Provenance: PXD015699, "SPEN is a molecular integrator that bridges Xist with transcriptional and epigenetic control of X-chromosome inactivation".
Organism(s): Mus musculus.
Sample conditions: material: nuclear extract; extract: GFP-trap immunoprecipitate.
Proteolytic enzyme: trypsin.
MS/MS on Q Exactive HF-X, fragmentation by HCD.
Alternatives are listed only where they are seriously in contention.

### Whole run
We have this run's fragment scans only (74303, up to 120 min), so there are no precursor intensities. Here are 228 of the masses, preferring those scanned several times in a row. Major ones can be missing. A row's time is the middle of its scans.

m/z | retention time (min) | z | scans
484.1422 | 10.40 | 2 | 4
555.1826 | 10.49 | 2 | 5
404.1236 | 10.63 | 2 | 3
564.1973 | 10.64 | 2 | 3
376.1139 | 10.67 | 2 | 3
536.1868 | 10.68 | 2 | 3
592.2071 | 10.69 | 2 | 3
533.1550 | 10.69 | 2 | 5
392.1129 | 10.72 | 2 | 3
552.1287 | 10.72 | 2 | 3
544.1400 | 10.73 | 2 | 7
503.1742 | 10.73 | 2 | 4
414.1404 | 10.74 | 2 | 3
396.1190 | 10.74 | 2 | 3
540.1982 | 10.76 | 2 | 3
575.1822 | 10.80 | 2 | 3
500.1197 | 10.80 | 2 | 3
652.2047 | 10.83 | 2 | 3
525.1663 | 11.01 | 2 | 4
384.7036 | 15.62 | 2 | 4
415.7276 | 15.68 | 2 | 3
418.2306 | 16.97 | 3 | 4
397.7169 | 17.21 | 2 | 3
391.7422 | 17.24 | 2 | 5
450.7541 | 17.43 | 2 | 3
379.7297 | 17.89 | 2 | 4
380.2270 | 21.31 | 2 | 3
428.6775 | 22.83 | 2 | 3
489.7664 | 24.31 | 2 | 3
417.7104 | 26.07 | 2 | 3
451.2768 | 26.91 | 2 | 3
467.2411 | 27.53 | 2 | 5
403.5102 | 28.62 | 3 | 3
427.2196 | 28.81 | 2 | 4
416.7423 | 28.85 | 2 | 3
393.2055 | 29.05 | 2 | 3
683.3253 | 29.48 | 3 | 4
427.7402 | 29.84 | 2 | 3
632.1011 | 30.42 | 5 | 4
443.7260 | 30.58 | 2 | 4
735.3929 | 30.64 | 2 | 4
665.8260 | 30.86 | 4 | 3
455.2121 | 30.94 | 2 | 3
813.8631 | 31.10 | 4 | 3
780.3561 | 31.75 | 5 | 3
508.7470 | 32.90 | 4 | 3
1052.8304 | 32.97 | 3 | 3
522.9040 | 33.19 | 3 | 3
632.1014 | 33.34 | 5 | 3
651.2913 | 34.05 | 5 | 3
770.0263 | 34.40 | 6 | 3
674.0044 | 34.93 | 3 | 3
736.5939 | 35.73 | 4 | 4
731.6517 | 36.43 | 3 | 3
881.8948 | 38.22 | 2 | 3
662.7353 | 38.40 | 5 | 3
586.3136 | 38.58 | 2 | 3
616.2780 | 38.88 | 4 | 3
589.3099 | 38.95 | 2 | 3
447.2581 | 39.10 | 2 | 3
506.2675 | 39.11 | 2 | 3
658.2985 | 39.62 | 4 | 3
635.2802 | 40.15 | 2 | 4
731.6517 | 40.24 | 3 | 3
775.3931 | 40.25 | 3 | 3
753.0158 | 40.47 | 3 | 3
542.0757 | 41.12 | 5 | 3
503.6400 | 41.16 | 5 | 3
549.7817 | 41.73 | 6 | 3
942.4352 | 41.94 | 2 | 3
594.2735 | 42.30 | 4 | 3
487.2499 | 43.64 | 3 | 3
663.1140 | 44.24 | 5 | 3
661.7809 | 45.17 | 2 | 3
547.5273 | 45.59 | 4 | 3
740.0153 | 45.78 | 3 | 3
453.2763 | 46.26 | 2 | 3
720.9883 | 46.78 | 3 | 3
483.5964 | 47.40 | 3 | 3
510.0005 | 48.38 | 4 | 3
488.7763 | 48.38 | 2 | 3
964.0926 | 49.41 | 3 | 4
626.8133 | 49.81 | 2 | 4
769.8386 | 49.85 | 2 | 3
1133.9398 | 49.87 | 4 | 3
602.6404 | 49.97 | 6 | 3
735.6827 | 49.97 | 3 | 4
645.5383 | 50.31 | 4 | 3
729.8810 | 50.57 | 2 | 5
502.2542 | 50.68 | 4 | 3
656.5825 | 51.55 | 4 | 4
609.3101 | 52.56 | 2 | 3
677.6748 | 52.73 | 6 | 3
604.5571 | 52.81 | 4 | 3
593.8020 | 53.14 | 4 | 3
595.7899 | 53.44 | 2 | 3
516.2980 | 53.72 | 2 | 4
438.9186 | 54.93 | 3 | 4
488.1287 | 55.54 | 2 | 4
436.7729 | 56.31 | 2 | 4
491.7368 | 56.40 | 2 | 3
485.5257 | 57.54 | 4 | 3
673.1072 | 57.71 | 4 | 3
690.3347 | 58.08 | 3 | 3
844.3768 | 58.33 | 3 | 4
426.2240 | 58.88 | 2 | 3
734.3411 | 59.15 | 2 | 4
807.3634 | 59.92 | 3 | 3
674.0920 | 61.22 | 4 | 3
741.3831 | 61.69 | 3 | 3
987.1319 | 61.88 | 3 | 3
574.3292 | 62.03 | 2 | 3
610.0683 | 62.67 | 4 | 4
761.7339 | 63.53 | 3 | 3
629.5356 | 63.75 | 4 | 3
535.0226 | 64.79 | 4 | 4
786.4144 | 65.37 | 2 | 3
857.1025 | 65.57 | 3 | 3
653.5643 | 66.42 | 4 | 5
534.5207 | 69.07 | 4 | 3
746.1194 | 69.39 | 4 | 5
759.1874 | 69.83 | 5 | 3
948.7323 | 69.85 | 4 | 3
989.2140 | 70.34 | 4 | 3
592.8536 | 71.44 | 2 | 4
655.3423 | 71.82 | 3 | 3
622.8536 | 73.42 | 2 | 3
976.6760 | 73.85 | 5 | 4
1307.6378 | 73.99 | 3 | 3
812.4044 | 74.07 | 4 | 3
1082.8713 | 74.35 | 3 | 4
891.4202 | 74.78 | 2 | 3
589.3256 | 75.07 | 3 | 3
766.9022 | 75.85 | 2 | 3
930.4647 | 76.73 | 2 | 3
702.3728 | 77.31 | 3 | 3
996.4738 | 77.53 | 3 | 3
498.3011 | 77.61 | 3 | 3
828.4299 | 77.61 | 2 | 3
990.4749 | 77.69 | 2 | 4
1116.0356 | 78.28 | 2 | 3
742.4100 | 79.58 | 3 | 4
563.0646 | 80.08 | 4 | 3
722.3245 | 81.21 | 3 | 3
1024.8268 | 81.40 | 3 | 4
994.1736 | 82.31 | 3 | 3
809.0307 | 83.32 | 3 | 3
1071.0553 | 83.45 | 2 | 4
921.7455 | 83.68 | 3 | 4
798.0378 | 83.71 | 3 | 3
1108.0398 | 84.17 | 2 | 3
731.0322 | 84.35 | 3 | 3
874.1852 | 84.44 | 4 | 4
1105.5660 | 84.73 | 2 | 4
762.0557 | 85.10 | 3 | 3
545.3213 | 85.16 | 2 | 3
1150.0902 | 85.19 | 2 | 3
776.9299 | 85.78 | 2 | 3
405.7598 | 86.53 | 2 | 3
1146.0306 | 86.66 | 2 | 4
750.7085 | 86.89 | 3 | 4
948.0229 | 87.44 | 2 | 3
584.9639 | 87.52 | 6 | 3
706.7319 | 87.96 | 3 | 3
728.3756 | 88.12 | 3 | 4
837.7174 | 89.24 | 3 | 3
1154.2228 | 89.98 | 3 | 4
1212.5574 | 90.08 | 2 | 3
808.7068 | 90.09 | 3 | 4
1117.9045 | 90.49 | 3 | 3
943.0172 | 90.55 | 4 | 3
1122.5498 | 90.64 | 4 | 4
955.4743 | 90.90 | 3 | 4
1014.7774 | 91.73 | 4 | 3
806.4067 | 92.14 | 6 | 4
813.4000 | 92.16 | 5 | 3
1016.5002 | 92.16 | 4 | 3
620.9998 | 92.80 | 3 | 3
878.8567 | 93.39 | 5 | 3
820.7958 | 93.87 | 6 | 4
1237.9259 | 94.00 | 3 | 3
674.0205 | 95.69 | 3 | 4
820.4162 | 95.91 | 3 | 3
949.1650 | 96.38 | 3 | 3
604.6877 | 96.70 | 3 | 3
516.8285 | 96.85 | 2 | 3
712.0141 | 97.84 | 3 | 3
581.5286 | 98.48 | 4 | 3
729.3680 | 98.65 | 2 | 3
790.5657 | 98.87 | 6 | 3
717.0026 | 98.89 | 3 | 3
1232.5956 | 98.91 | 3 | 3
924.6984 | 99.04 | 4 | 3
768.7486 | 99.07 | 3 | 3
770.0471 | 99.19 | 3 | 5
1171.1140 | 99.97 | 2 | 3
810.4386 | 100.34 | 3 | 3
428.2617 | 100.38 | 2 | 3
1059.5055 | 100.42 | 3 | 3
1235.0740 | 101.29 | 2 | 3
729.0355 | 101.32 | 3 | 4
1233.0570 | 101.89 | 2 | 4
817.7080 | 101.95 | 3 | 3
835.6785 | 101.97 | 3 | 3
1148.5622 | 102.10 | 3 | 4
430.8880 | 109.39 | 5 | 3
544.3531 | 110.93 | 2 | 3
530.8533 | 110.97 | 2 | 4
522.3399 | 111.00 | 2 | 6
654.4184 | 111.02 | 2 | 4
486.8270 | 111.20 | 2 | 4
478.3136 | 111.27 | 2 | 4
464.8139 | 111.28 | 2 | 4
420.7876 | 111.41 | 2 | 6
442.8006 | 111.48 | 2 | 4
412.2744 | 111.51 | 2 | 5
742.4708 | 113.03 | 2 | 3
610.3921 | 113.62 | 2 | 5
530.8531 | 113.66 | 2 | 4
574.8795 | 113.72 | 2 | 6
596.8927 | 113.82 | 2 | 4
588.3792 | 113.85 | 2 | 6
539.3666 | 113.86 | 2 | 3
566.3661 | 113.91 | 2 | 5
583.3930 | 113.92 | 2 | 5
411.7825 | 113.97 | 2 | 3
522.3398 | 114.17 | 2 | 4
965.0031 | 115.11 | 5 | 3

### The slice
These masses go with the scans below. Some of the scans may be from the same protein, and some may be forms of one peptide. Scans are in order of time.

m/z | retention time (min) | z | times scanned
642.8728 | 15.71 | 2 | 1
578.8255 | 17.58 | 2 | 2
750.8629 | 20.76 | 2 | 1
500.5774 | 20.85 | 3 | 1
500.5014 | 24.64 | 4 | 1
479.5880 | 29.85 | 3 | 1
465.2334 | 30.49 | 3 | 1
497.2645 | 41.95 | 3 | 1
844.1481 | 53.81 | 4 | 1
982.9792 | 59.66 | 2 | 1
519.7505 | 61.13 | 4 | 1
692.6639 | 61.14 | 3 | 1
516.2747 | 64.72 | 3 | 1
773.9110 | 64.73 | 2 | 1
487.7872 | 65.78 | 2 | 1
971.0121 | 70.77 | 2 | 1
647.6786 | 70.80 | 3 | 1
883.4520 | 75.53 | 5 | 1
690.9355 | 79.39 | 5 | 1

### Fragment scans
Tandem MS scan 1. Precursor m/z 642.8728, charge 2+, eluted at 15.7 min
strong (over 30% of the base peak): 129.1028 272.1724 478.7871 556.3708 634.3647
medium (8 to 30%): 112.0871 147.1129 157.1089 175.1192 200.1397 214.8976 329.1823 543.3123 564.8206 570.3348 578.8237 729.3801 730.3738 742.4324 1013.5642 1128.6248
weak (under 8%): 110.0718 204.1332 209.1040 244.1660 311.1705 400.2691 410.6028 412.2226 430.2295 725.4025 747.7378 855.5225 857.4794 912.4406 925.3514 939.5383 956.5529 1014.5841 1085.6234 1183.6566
Interpreted peaks: {"precursor-NH3^2": 634.3647, "y2": 272.1724, "y4": 556.3708, "y8^2": 478.7871, "y6": 742.4324, "b5": 543.3123, "y1-H2O": 157.1089, "b7": 729.3801, "y1": 175.1192, "y10^2": 578.8237, "b3": 329.1823, "b9": 1013.5642, "b2": 200.1397, "Imm-R-NH3": 112.0871, "y8": 956.5529, "b8": 857.4794, "b4": 430.2295, "y7": 855.5225, "y6-NH3": 725.4025, "b3-H2O": 311.1705, "y8-NH3": 939.5383, "b4-H2O": 412.2226, "y9": 1085.6234}
Likeliest peptide: KAETIGEKRPR (confident)
Source protein: High mobility group protein HMGI-C (Hmga2, P52927)

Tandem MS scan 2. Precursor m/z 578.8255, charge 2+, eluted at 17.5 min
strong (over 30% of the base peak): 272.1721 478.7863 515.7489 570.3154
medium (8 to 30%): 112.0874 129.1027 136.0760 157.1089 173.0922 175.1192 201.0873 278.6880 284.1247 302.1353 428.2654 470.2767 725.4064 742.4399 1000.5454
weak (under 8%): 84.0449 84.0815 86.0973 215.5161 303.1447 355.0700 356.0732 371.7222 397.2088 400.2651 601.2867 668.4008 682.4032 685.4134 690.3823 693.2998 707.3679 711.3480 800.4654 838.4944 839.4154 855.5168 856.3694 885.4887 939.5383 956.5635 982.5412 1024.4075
Against scan 1, the neutral mass is about 128.09 Da lighter. The peaks in common include scan 1's y1, y2, y6, y7, y8 and y8^2. Moved by the same mass: scan 1's b3 to 201.0873 (b2 here), b4 to 302.1353 (b3 here), b7 to 601.2867 (b6 here), b9 to 885.4887 (b8 here).
Interpreted peaks: {"precursor-NH3^2": 570.3154, "y8^2": 478.7863, "y2": 272.1721, "b2": 201.0873, "b3": 302.1353, "y1": 175.1192, "y6": 742.4399, "y6-NH3": 725.4064, "a2": 173.0922, "y1-H2O": 157.1089, "Imm-R-NH3": 112.0874, "b3-H2O": 284.1247, "y8-NH3^2": 470.2767, "y6^2": 371.7222, "b8": 885.4887, "Imm-K-NH3": 84.0815, "Imm-L/I": 86.0973, "y8": 956.5635, "Imm-E-H2O": 84.0449, "b4-H2O": 397.2088, "y7": 855.5168, "b6": 601.2867, "y7-NH3": 838.4944, "y5": 685.4134, "b9": 982.5412, "y8-NH3": 939.5383}
Likeliest peptide: AETIGEKRPR (confident)
Source protein: High mobility group protein HMGI-C (Hmga2, P52927)

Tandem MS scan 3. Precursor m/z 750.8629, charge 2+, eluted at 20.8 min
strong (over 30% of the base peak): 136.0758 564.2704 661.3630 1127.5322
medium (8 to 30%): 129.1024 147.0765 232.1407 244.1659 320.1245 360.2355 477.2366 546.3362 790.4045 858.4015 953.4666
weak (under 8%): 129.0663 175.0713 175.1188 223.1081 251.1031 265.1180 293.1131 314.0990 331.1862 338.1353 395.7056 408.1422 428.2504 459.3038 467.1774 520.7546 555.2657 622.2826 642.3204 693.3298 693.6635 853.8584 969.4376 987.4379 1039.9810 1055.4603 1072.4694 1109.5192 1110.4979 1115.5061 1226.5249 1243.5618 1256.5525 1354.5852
Interpreted peaks: {"y1-H2O": 129.1024, "y2": 244.1659, "y8": 858.4015, "y4": 428.2504, "y11^2": 622.2826, "b5": 642.3204, "b9": 1072.4694, "y11": 1243.5618, "y9": 987.4379, "y11-NH3": 1226.5249, "b11": 1256.5525, "y10": 1115.5061, "y12-NH3": 1354.5852, "y9-H2O": 969.4376, "b9-NH3": 1055.4603}
Likeliest peptide: KQQQEPTCEPSPK with an M+1 precursor (probable)
Source protein: High mobility group protein HMGI-C (Hmga2, P52927)

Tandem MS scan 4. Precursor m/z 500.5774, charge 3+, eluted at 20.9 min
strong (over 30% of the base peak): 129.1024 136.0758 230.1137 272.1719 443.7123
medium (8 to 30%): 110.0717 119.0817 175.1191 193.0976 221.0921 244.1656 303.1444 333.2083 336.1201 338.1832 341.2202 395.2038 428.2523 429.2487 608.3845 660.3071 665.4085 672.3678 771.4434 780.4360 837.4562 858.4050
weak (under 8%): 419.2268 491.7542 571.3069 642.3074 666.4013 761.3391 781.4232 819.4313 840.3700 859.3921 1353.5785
Interpreted peaks: {"y1-H2O": 129.1024, "y2": 244.1656, "y6": 660.3071, "y4": 428.2523, "y8": 858.4050, "y7": 761.3391}
Likeliest peptide: KQQQEPTCEPSPK (probable)
Source protein: High mobility group protein HMGI-C (Hmga2, P52927)

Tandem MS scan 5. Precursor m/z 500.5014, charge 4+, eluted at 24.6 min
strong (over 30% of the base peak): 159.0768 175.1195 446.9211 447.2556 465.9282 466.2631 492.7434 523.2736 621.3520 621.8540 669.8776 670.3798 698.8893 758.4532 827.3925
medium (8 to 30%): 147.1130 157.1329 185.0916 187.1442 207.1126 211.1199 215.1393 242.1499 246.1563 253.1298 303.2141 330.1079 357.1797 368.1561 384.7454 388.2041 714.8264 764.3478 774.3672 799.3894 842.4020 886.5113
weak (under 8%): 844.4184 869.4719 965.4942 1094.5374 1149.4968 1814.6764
Interpreted peaks: {"y4": 523.2736, "y1": 175.1195, "a2": 187.1442, "b2": 215.1393, "y15^2": 842.4020, "b16^2": 844.4184, "y8": 965.4942, "y9": 1094.5374}
Likeliest peptide: ITTDSASTKETNNIPNHR (probable)
Source protein: Pleckstrin homology domain containing, family A member 5 (Plekha5, A0A0N4SWD7)

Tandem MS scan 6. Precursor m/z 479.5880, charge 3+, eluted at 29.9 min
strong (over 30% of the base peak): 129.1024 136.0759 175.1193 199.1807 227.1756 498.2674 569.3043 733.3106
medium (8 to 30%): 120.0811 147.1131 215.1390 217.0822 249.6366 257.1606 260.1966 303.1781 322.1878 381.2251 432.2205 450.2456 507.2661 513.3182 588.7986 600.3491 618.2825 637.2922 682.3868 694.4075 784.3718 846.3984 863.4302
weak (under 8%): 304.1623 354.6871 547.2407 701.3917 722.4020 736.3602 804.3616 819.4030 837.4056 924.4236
Interpreted peaks: {"Imm-Y": 136.0759, "y1": 175.1193, "y4": 513.3182, "y4^2": 257.1606, "b5": 637.2922, "y5": 600.3491, "y2": 303.1781, "y6": 701.3917, "b6": 736.3602, "b7-H2O": 819.4030, "b7": 837.4056}
Likeliest peptide: TYRSEVTSPIQR (confident)
Source protein: Pleckstrin homology domain containing, family A member 5 (Plekha5, A0A0N4SWD7)

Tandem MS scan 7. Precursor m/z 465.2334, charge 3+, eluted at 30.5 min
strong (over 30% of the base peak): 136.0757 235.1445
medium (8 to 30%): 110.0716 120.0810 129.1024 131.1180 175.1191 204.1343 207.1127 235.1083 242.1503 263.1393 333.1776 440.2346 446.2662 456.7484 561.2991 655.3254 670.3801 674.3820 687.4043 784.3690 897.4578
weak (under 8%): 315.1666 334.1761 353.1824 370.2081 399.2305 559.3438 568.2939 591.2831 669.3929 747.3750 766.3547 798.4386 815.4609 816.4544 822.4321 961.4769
Interpreted peaks: {"Imm-Y": 136.0757, "a2": 235.1445, "y1": 175.1191, "y7": 784.3690, "internal AY-CO": 207.1127, "y6": 655.3254, "Imm-H": 110.0716, "internal AY": 235.1083, "y4": 440.2346, "b2": 263.1393, "y8": 897.4578, "y5": 568.2939, "b3": 334.1761, "y7-H2O": 766.3547}
Likeliest peptide: YVAYIESQGAHR (confident)
Source protein: Lysine-specific demethylase 4B (Kdm4b, Q91VY5)
Another precursor seems to contribute: IQQIIEGK, 2+, precursor 464.78. Ions: y2 204.1343, b2 242.1503, y3 333.1776, b3 370.2081, y5 559.3438, y6 687.4043, y7 815.4609

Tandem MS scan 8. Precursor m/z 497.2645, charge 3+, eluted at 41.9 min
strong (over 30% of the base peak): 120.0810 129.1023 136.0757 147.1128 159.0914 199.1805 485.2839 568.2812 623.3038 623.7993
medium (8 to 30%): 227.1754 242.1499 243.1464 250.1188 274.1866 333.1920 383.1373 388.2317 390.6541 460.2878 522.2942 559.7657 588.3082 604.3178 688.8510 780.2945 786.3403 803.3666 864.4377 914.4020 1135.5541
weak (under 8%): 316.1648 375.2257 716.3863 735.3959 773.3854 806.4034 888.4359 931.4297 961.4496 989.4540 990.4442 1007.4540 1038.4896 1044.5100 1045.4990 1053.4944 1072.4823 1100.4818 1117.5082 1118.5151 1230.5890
Interpreted peaks: {"y8^2": 568.2812, "a2": 199.1805, "y1-H2O": 129.1023, "y9-NH3^2": 623.7993, "y1": 147.1128, "Imm-W": 159.0914, "y9-H2O^2": 623.3038, "Imm-Y": 136.0757, "y2": 333.1920, "y8": 1135.5541, "y10^2": 688.8510, "b2": 227.1754, "internal LQ": 242.1499, "internal PERYEQ": 803.3666, "y8-NH3^2": 559.7657, "y2-NH3": 316.1648}
Likeliest peptide: ILQPERYEQWK (confident)
Source protein: Lysine-specific demethylase 4B (Kdm4b, Q91VY5)

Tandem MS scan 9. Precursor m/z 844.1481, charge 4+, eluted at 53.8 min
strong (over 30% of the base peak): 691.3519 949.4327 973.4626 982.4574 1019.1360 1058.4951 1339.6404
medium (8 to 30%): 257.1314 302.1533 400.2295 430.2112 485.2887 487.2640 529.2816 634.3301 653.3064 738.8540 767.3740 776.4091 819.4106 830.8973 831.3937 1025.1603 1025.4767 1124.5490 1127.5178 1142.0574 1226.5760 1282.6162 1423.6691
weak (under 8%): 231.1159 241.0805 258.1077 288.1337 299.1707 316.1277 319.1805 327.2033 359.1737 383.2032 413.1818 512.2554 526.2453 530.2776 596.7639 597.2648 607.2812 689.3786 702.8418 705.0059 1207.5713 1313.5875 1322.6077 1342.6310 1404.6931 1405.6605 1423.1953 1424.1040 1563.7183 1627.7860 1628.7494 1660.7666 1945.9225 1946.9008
Interpreted peaks: {"y19^2": 973.4626, "b18^2": 949.4327, "y6": 691.3519, "y13": 1339.6404, "y16^2 iso1": 831.3937, "y10": 1124.5490, "y7": 819.4106, "b3": 302.1533, "y16^2": 830.8973, "b4": 430.2112, "y4": 487.2640, "y22^2": 1142.0574, "y3": 400.2295, "y12": 1282.6162, "y14^2": 738.8540, "y5": 634.3301, "b5": 529.2816, "y23^2": 1207.5713, "internal VQV": 327.2033, "y16": 1660.7666, "internal MVQ": 359.1737, "y19": 1945.9225, "internal PTSPSH": 607.2812, "b4-NH3": 413.1818, "y3-NH3": 383.2032, "b5-NH3": 512.2554, "y13-NH3": 1322.6077, "y15": 1563.7183, "internal MV": 231.1159}
Likeliest peptide: AMVQVSDQTMHSIPTSPSHGSAAAYQGFSPQR (confident)
Source protein: Pleckstrin homology domain containing, family A member 5 (Plekha5, A0A0N4SWD7)

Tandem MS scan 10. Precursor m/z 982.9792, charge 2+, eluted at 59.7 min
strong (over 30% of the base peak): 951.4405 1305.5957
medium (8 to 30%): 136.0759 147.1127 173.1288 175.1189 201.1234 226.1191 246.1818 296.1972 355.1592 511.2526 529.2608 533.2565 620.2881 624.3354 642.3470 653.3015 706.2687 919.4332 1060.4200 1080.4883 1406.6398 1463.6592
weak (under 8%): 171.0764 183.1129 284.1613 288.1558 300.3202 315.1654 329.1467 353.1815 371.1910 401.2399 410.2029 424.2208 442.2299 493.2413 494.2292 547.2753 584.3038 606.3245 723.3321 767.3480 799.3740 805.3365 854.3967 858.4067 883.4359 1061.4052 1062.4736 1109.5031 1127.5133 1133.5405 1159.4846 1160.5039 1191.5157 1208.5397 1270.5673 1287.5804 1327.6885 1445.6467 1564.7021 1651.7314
Interpreted peaks: {"y12": 1305.5957, "y9": 951.4405, "b2": 201.1234, "y12^2": 653.3015, "y14": 1463.6592, "y6": 620.2881, "b3-H2O": 296.1972, "y10": 1080.4883, "internal PQE": 355.1592, "b7-H2O": 642.3470, "internal PQ": 226.1191, "y2": 246.1818, "y13": 1406.6398, "y1": 147.1127, "y5": 533.2565, "a2": 173.1288, "y15": 1564.7021, "y10-H2O": 1062.4736, "y12-H2O": 1287.5804, "y8": 854.3967, "y7": 767.3480, "b2-H2O": 183.1129, "y11": 1208.5397, "y16": 1651.7314, "b4": 401.2399, "internal SLS": 288.1558, "y14-H2O": 1445.6467, "y11-NH3": 1191.5157, "y14-H2O^2": 723.3321}
Likeliest peptide: LSLSTGTPQEPSFSGDDVK (confident)
Source protein: Lysine-specific demethylase 4B (Kdm4b, Q91VY5)

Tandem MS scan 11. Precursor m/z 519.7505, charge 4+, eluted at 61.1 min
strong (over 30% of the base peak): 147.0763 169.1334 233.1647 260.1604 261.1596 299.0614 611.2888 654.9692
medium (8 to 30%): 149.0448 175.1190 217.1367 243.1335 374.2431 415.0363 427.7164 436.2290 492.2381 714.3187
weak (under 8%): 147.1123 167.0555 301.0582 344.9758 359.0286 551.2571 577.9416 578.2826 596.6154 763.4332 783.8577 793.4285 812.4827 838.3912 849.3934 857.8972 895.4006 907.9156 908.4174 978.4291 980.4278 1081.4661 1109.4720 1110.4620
Interpreted peaks: {"y14^3": 611.2888, "y15^3": 654.9692, "a2": 217.1367, "y6^2": 427.7164, "y7^2": 492.2381, "y11^2": 714.3187, "y1": 175.1190, "y3": 436.2290, "y4": 551.2571, "b14^3": 596.6154, "y14-NH3^2 iso1": 908.4174, "y12-NH3^2": 783.8577, "y14-NH3^2": 907.9156, "y8-NH3": 1081.4661}
Likeliest peptide: IMTFRPTMDEFRDFNR (confident)
Source protein: Lysine-specific demethylase 4B (Kdm4b, Q91VY5)

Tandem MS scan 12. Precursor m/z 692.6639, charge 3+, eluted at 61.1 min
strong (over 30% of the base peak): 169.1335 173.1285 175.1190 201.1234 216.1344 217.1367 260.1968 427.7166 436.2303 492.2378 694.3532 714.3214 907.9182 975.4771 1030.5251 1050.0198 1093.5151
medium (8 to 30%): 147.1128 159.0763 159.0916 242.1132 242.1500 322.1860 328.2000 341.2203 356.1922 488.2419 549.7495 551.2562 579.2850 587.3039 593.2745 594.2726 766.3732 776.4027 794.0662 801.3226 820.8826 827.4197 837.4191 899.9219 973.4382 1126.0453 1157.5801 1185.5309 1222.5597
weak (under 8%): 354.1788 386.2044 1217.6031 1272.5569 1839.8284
Same neutral mass as scan 11, at another charge and at about the same time. The peaks in common include scan 11's y1, y3, y4, y6^2, y7^2 and y11^2.
Interpreted peaks: {"y6^2": 427.7166, "y7^2": 492.2378, "y1": 175.1190, "a2": 217.1367, "y14-NH3^2": 907.9182, "b9": 1093.5151, "y3": 436.2303, "y11^2": 714.3214, "y15-NH3^2": 973.4382, "b13^2": 820.8826, "b10": 1222.5597, "y8^2": 549.7495, "y4": 551.2562, "y5^2": 354.1788}
Likeliest peptide: IMTFRPTMDEFRDFNR (confident)
Source protein: Lysine-specific demethylase 4B (Kdm4b, Q91VY5)

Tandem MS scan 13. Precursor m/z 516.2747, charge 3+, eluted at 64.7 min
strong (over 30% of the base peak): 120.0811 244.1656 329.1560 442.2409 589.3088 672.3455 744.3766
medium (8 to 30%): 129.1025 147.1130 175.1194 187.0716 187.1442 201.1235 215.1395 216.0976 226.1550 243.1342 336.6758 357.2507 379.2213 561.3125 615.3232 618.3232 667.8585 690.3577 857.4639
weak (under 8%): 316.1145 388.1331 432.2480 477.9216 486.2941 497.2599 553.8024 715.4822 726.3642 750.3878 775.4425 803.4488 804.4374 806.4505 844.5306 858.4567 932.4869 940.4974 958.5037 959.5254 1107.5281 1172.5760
Interpreted peaks: {"Imm-F": 120.0811, "y2": 244.1656, "b4": 442.2409, "b3": 329.1560, "y6": 744.3766, "b5": 589.3088, "b6-H2O": 672.3455, "b6": 690.3577, "y1-H2O": 129.1025, "y1": 147.1130, "internal TL-CO": 187.1442, "internal TL": 215.1395, "y2-H2O": 226.1550, "y7": 857.4639, "internal LE": 243.1342, "a5": 561.3125, "y3": 357.2507, "b6-H2O^2": 336.6758, "internal EEE": 388.1331, "y6-H2O": 726.3642, "b7": 803.4488, "y4": 486.2941, "y8": 958.5037, "a7": 775.4425, "b8": 932.4869, "y8-H2O": 940.4974, "b10-H2O": 1172.5760}
Likeliest peptide: RGDIFTLEEELPK (confident)
Source protein: Lysine-specific demethylase 4B (Kdm4b, Q91VY5)

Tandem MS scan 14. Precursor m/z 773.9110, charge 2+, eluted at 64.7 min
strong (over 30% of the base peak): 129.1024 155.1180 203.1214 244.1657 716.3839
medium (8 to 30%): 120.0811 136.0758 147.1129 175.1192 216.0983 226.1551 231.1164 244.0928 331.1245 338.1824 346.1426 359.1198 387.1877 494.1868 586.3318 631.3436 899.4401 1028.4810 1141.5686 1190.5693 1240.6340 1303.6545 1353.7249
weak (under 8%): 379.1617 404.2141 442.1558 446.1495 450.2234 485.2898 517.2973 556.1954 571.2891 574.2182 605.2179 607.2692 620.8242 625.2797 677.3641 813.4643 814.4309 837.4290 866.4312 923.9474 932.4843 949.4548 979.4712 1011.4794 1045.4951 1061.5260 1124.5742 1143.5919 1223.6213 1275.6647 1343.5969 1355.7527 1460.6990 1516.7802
The same neutral mass as scan 13, at another charge and at about the same time. Shared peaks include scan 13's b8, y1 and y2.
Interpreted peaks: {"y2": 244.1657, "y1-H2O": 129.1024, "y1": 147.1129, "Imm-F": 120.0811, "b11": 1303.6545, "b10": 1190.5693, "y2-H2O": 226.1551, "a11": 1275.6647, "b8": 932.4843, "b9": 1061.5260}
Likeliest peptide: RGDIFTLEEELPK (probable)
Source protein: Lysine-specific demethylase 4B (Kdm4b, Q91VY5)
Another precursor seems to contribute: VMDQDSQYIVLEHMNIQEK, 3+, precursor 774.04. Ions: b2 231.1164, b3 346.1426, y3 404.2141, y4 517.2973, y5 631.3436, y7 899.4401, y8 1028.4810, y9 1141.5686, y10 1240.6340, y11 1353.7249, y12 1516.7802

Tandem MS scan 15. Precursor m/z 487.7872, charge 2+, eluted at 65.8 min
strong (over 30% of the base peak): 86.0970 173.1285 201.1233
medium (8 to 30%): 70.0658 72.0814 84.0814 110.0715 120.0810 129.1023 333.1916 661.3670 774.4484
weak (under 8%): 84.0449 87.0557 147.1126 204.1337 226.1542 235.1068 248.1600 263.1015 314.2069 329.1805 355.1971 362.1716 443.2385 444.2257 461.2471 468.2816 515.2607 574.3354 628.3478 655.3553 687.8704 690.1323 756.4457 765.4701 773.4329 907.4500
Interpreted peaks: {"a2": 173.1285, "Imm-L/I": 86.0970, "b2": 201.1233, "y6": 774.4484, "y5": 661.3670, "y2": 333.1916, "y1-H2O": 129.1023, "Imm-K-NH3": 84.0814, "y1": 147.1126, "internal SLQ": 329.1805, "y4": 574.3354, "y3": 461.2471, "y3-H2O": 443.2385, "y3-NH3": 444.2257, "Imm-Q-NH3": 84.0449, "b3": 314.2069, "y6-H2O": 756.4457, "internal SLQW": 515.2607}
Likeliest peptide: SLLSLQWK (confident)
Source protein: Lysine-specific demethylase 4B (Kdm4b, Q91VY5)

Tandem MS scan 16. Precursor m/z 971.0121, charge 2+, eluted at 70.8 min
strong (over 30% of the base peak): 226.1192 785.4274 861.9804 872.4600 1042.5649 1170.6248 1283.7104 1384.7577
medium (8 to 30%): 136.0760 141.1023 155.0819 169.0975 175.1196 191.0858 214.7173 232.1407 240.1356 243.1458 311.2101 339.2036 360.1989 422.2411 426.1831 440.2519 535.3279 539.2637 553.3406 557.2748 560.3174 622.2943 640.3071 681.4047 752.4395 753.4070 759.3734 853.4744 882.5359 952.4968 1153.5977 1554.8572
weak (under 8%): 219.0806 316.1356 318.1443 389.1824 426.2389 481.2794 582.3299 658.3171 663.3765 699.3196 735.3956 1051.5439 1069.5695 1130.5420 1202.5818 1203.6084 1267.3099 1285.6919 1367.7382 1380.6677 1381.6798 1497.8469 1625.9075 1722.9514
Interpreted peaks: {"y8": 872.4600, "y10": 1042.5649, "y11": 1170.6248, "y7": 785.4274, "y13": 1384.7577, "y12": 1283.7104, "internal PQ": 226.1192, "y17^2": 861.9804, "internal PAGL": 339.2036, "internal PA": 169.0975, "internal PAGLT": 440.2519, "y15": 1554.8572, "y3": 360.1989, "b5-H2O": 426.1831, "y1": 175.1196, "b7-H2O": 640.3071, "y2": 232.1407, "b6-H2O": 539.2637, "y17-NH3^2": 853.4744, "y11-NH3": 1153.5977, "internal PA-CO": 141.1023, "b6": 557.2748, "b8-H2O": 753.4070, "b10-H2O": 952.4968, "a2": 191.0858, "y5": 560.3174, "b7": 658.3171, "y14": 1497.8469, "b2": 219.0806, "y17": 1722.9514, "b3": 316.1356, "y16": 1625.9075, "y13-NH3": 1367.7382, "internal PQSL": 426.2389, "b11": 1069.5695}
Likeliest peptide: SMPAGLTLQAVSPQSLQGR (confident)
Source protein: Pleckstrin homology domain containing, family A member 5 (Plekha5, A0A0N4SWD7)

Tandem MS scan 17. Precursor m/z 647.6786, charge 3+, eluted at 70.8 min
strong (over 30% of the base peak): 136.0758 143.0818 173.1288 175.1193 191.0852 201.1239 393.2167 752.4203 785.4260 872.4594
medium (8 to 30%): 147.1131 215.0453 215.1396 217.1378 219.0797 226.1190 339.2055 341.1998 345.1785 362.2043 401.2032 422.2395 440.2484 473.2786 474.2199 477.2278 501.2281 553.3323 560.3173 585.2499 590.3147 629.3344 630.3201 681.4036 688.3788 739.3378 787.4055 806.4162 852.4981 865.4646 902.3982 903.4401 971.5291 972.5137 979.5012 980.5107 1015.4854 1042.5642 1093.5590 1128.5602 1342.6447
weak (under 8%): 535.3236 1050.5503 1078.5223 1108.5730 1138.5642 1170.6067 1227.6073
Same neutral mass as scan 16, in a different charge state and at about the same time. Recurring here: scan 16's b2, y1, y5, y7, y8 and y10.
Interpreted peaks: {"y7": 785.4260, "y8": 872.4594, "y7^2": 393.2167, "y1": 175.1193, "a2": 191.0852, "y5": 560.3173, "internal PAG": 226.1190, "y9": 971.5291, "y6": 688.3788, "y10": 1042.5642, "b2": 219.0797, "internal PAGL": 339.2055, "internal PAGLTL": 553.3323, "internal PAGLT": 440.2484, "y4": 473.2786}
Likeliest peptide: SMPAGLTLQAVSPQSLQGR (confident)
Source protein: Pleckstrin homology domain containing, family A member 5 (Plekha5, A0A0N4SWD7)

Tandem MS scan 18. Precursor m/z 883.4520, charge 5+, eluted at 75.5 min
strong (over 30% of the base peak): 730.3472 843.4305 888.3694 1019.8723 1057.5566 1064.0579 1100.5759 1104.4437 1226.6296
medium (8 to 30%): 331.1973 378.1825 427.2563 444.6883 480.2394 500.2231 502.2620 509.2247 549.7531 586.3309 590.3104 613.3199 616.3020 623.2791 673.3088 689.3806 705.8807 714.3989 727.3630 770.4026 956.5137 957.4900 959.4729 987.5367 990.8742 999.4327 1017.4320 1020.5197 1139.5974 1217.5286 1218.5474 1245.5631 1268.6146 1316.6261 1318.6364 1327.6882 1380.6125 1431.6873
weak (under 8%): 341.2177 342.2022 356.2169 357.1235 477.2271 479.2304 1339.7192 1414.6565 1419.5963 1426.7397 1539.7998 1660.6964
Interpreted peaks: none
Likeliest peptide: unassigned
A peptide near this m/z would explain some peaks: LIEALSHEAIVLAACGR, 2+, precursor 883.49. Ions: b3 356.2169, b4 427.2563, y5 477.2271, y6 590.3104, y7 689.3806, y11 1139.5974, y12 1226.6296, y13 1339.7192, y15 1539.7998

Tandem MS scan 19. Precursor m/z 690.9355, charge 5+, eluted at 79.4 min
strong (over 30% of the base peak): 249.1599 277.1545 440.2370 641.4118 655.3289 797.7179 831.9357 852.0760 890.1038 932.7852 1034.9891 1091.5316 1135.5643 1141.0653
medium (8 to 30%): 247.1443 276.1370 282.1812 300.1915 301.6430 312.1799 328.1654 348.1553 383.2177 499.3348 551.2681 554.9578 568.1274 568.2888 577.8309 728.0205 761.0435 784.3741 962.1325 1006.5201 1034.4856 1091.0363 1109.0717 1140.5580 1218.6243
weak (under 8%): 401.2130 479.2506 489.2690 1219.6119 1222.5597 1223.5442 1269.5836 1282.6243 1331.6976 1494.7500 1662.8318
Relative to scan 7, the neutral mass is about 2056.96 Da heavier. Shared peaks include scan 7's y4, y5, y6 and y7.
Interpreted peaks: {"y4": 440.2370, "b20^3": 852.0760, "b22^3": 932.7852, "y6": 655.3289, "b19^3": 797.7179, "y5": 568.2888, "y7": 784.3741, "y3": 383.2177, "y6^2": 328.1654, "y5-NH3^2": 276.1370, "y2": 312.1799, "y5-NH3": 551.2681, "b10": 1222.5597}
Likeliest peptide: IMTFRPTMDEFRDFNRYVAYIESQGAHR (probable)
Source protein: Lysine-specific demethylase 4B (Kdm4b, Q91VY5)

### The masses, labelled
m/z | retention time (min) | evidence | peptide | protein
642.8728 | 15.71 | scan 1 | KAETIGEKRPR | Hmga2
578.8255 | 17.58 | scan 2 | AETIGEKRPR | Hmga2
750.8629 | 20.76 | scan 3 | KQQQEPTCEPSPK with an M+1 precursor | Hmga2
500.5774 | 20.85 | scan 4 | KQQQEPTCEPSPK | Hmga2
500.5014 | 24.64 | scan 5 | ITTDSASTKETNNIPNHR | Plekha5
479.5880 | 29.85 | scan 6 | TYRSEVTSPIQR | Plekha5
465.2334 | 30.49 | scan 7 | YVAYIESQGAHR | Kdm4b
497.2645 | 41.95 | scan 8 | ILQPERYEQWK | Kdm4b
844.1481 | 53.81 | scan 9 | AMVQVSDQTMHSIPTSPSHGSAAAYQGFSPQR | Plekha5
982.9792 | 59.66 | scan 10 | LSLSTGTPQEPSFSGDDVK | Kdm4b
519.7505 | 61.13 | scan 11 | IMTFRPTMDEFRDFNR | Kdm4b
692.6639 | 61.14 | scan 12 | IMTFRPTMDEFRDFNR | Kdm4b
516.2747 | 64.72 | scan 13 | RGDIFTLEEELPK | Kdm4b
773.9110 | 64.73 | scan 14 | RGDIFTLEEELPK | Kdm4b
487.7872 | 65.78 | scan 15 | SLLSLQWK | Kdm4b
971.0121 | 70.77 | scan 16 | SMPAGLTLQAVSPQSLQGR | Plekha5
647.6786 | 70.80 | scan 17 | SMPAGLTLQAVSPQSLQGR | Plekha5
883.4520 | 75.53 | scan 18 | unassigned | -
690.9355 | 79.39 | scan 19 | IMTFRPTMDEFRDFNRYVAYIESQGAHR | Kdm4b

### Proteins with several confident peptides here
- Scans 1, 2, 3 and 4: 3 peptides of High mobility group protein HMGI-C (Hmga2, P52927). These scans cover residues 34-46 and 67-77 of its 108 residues.
- Scans 5, 6, 9, 16 and 17: 4 peptides of Pleckstrin homology domain containing, family A member 5 (Plekha5, A0A0N4SWD7). These scans cover residues 281-298, 529-572 and 596-614 of its 1000 residues.
- Scans 7, 8, 10, 11, 12, 13, 14, 15 and 19: 7 peptides of Lysine-specific demethylase 4B (Kdm4b, Q91VY5). These scans cover residues 15-42, 324-334, 651-658, 1008-1020 and 1026-1044 of its 1086 residues.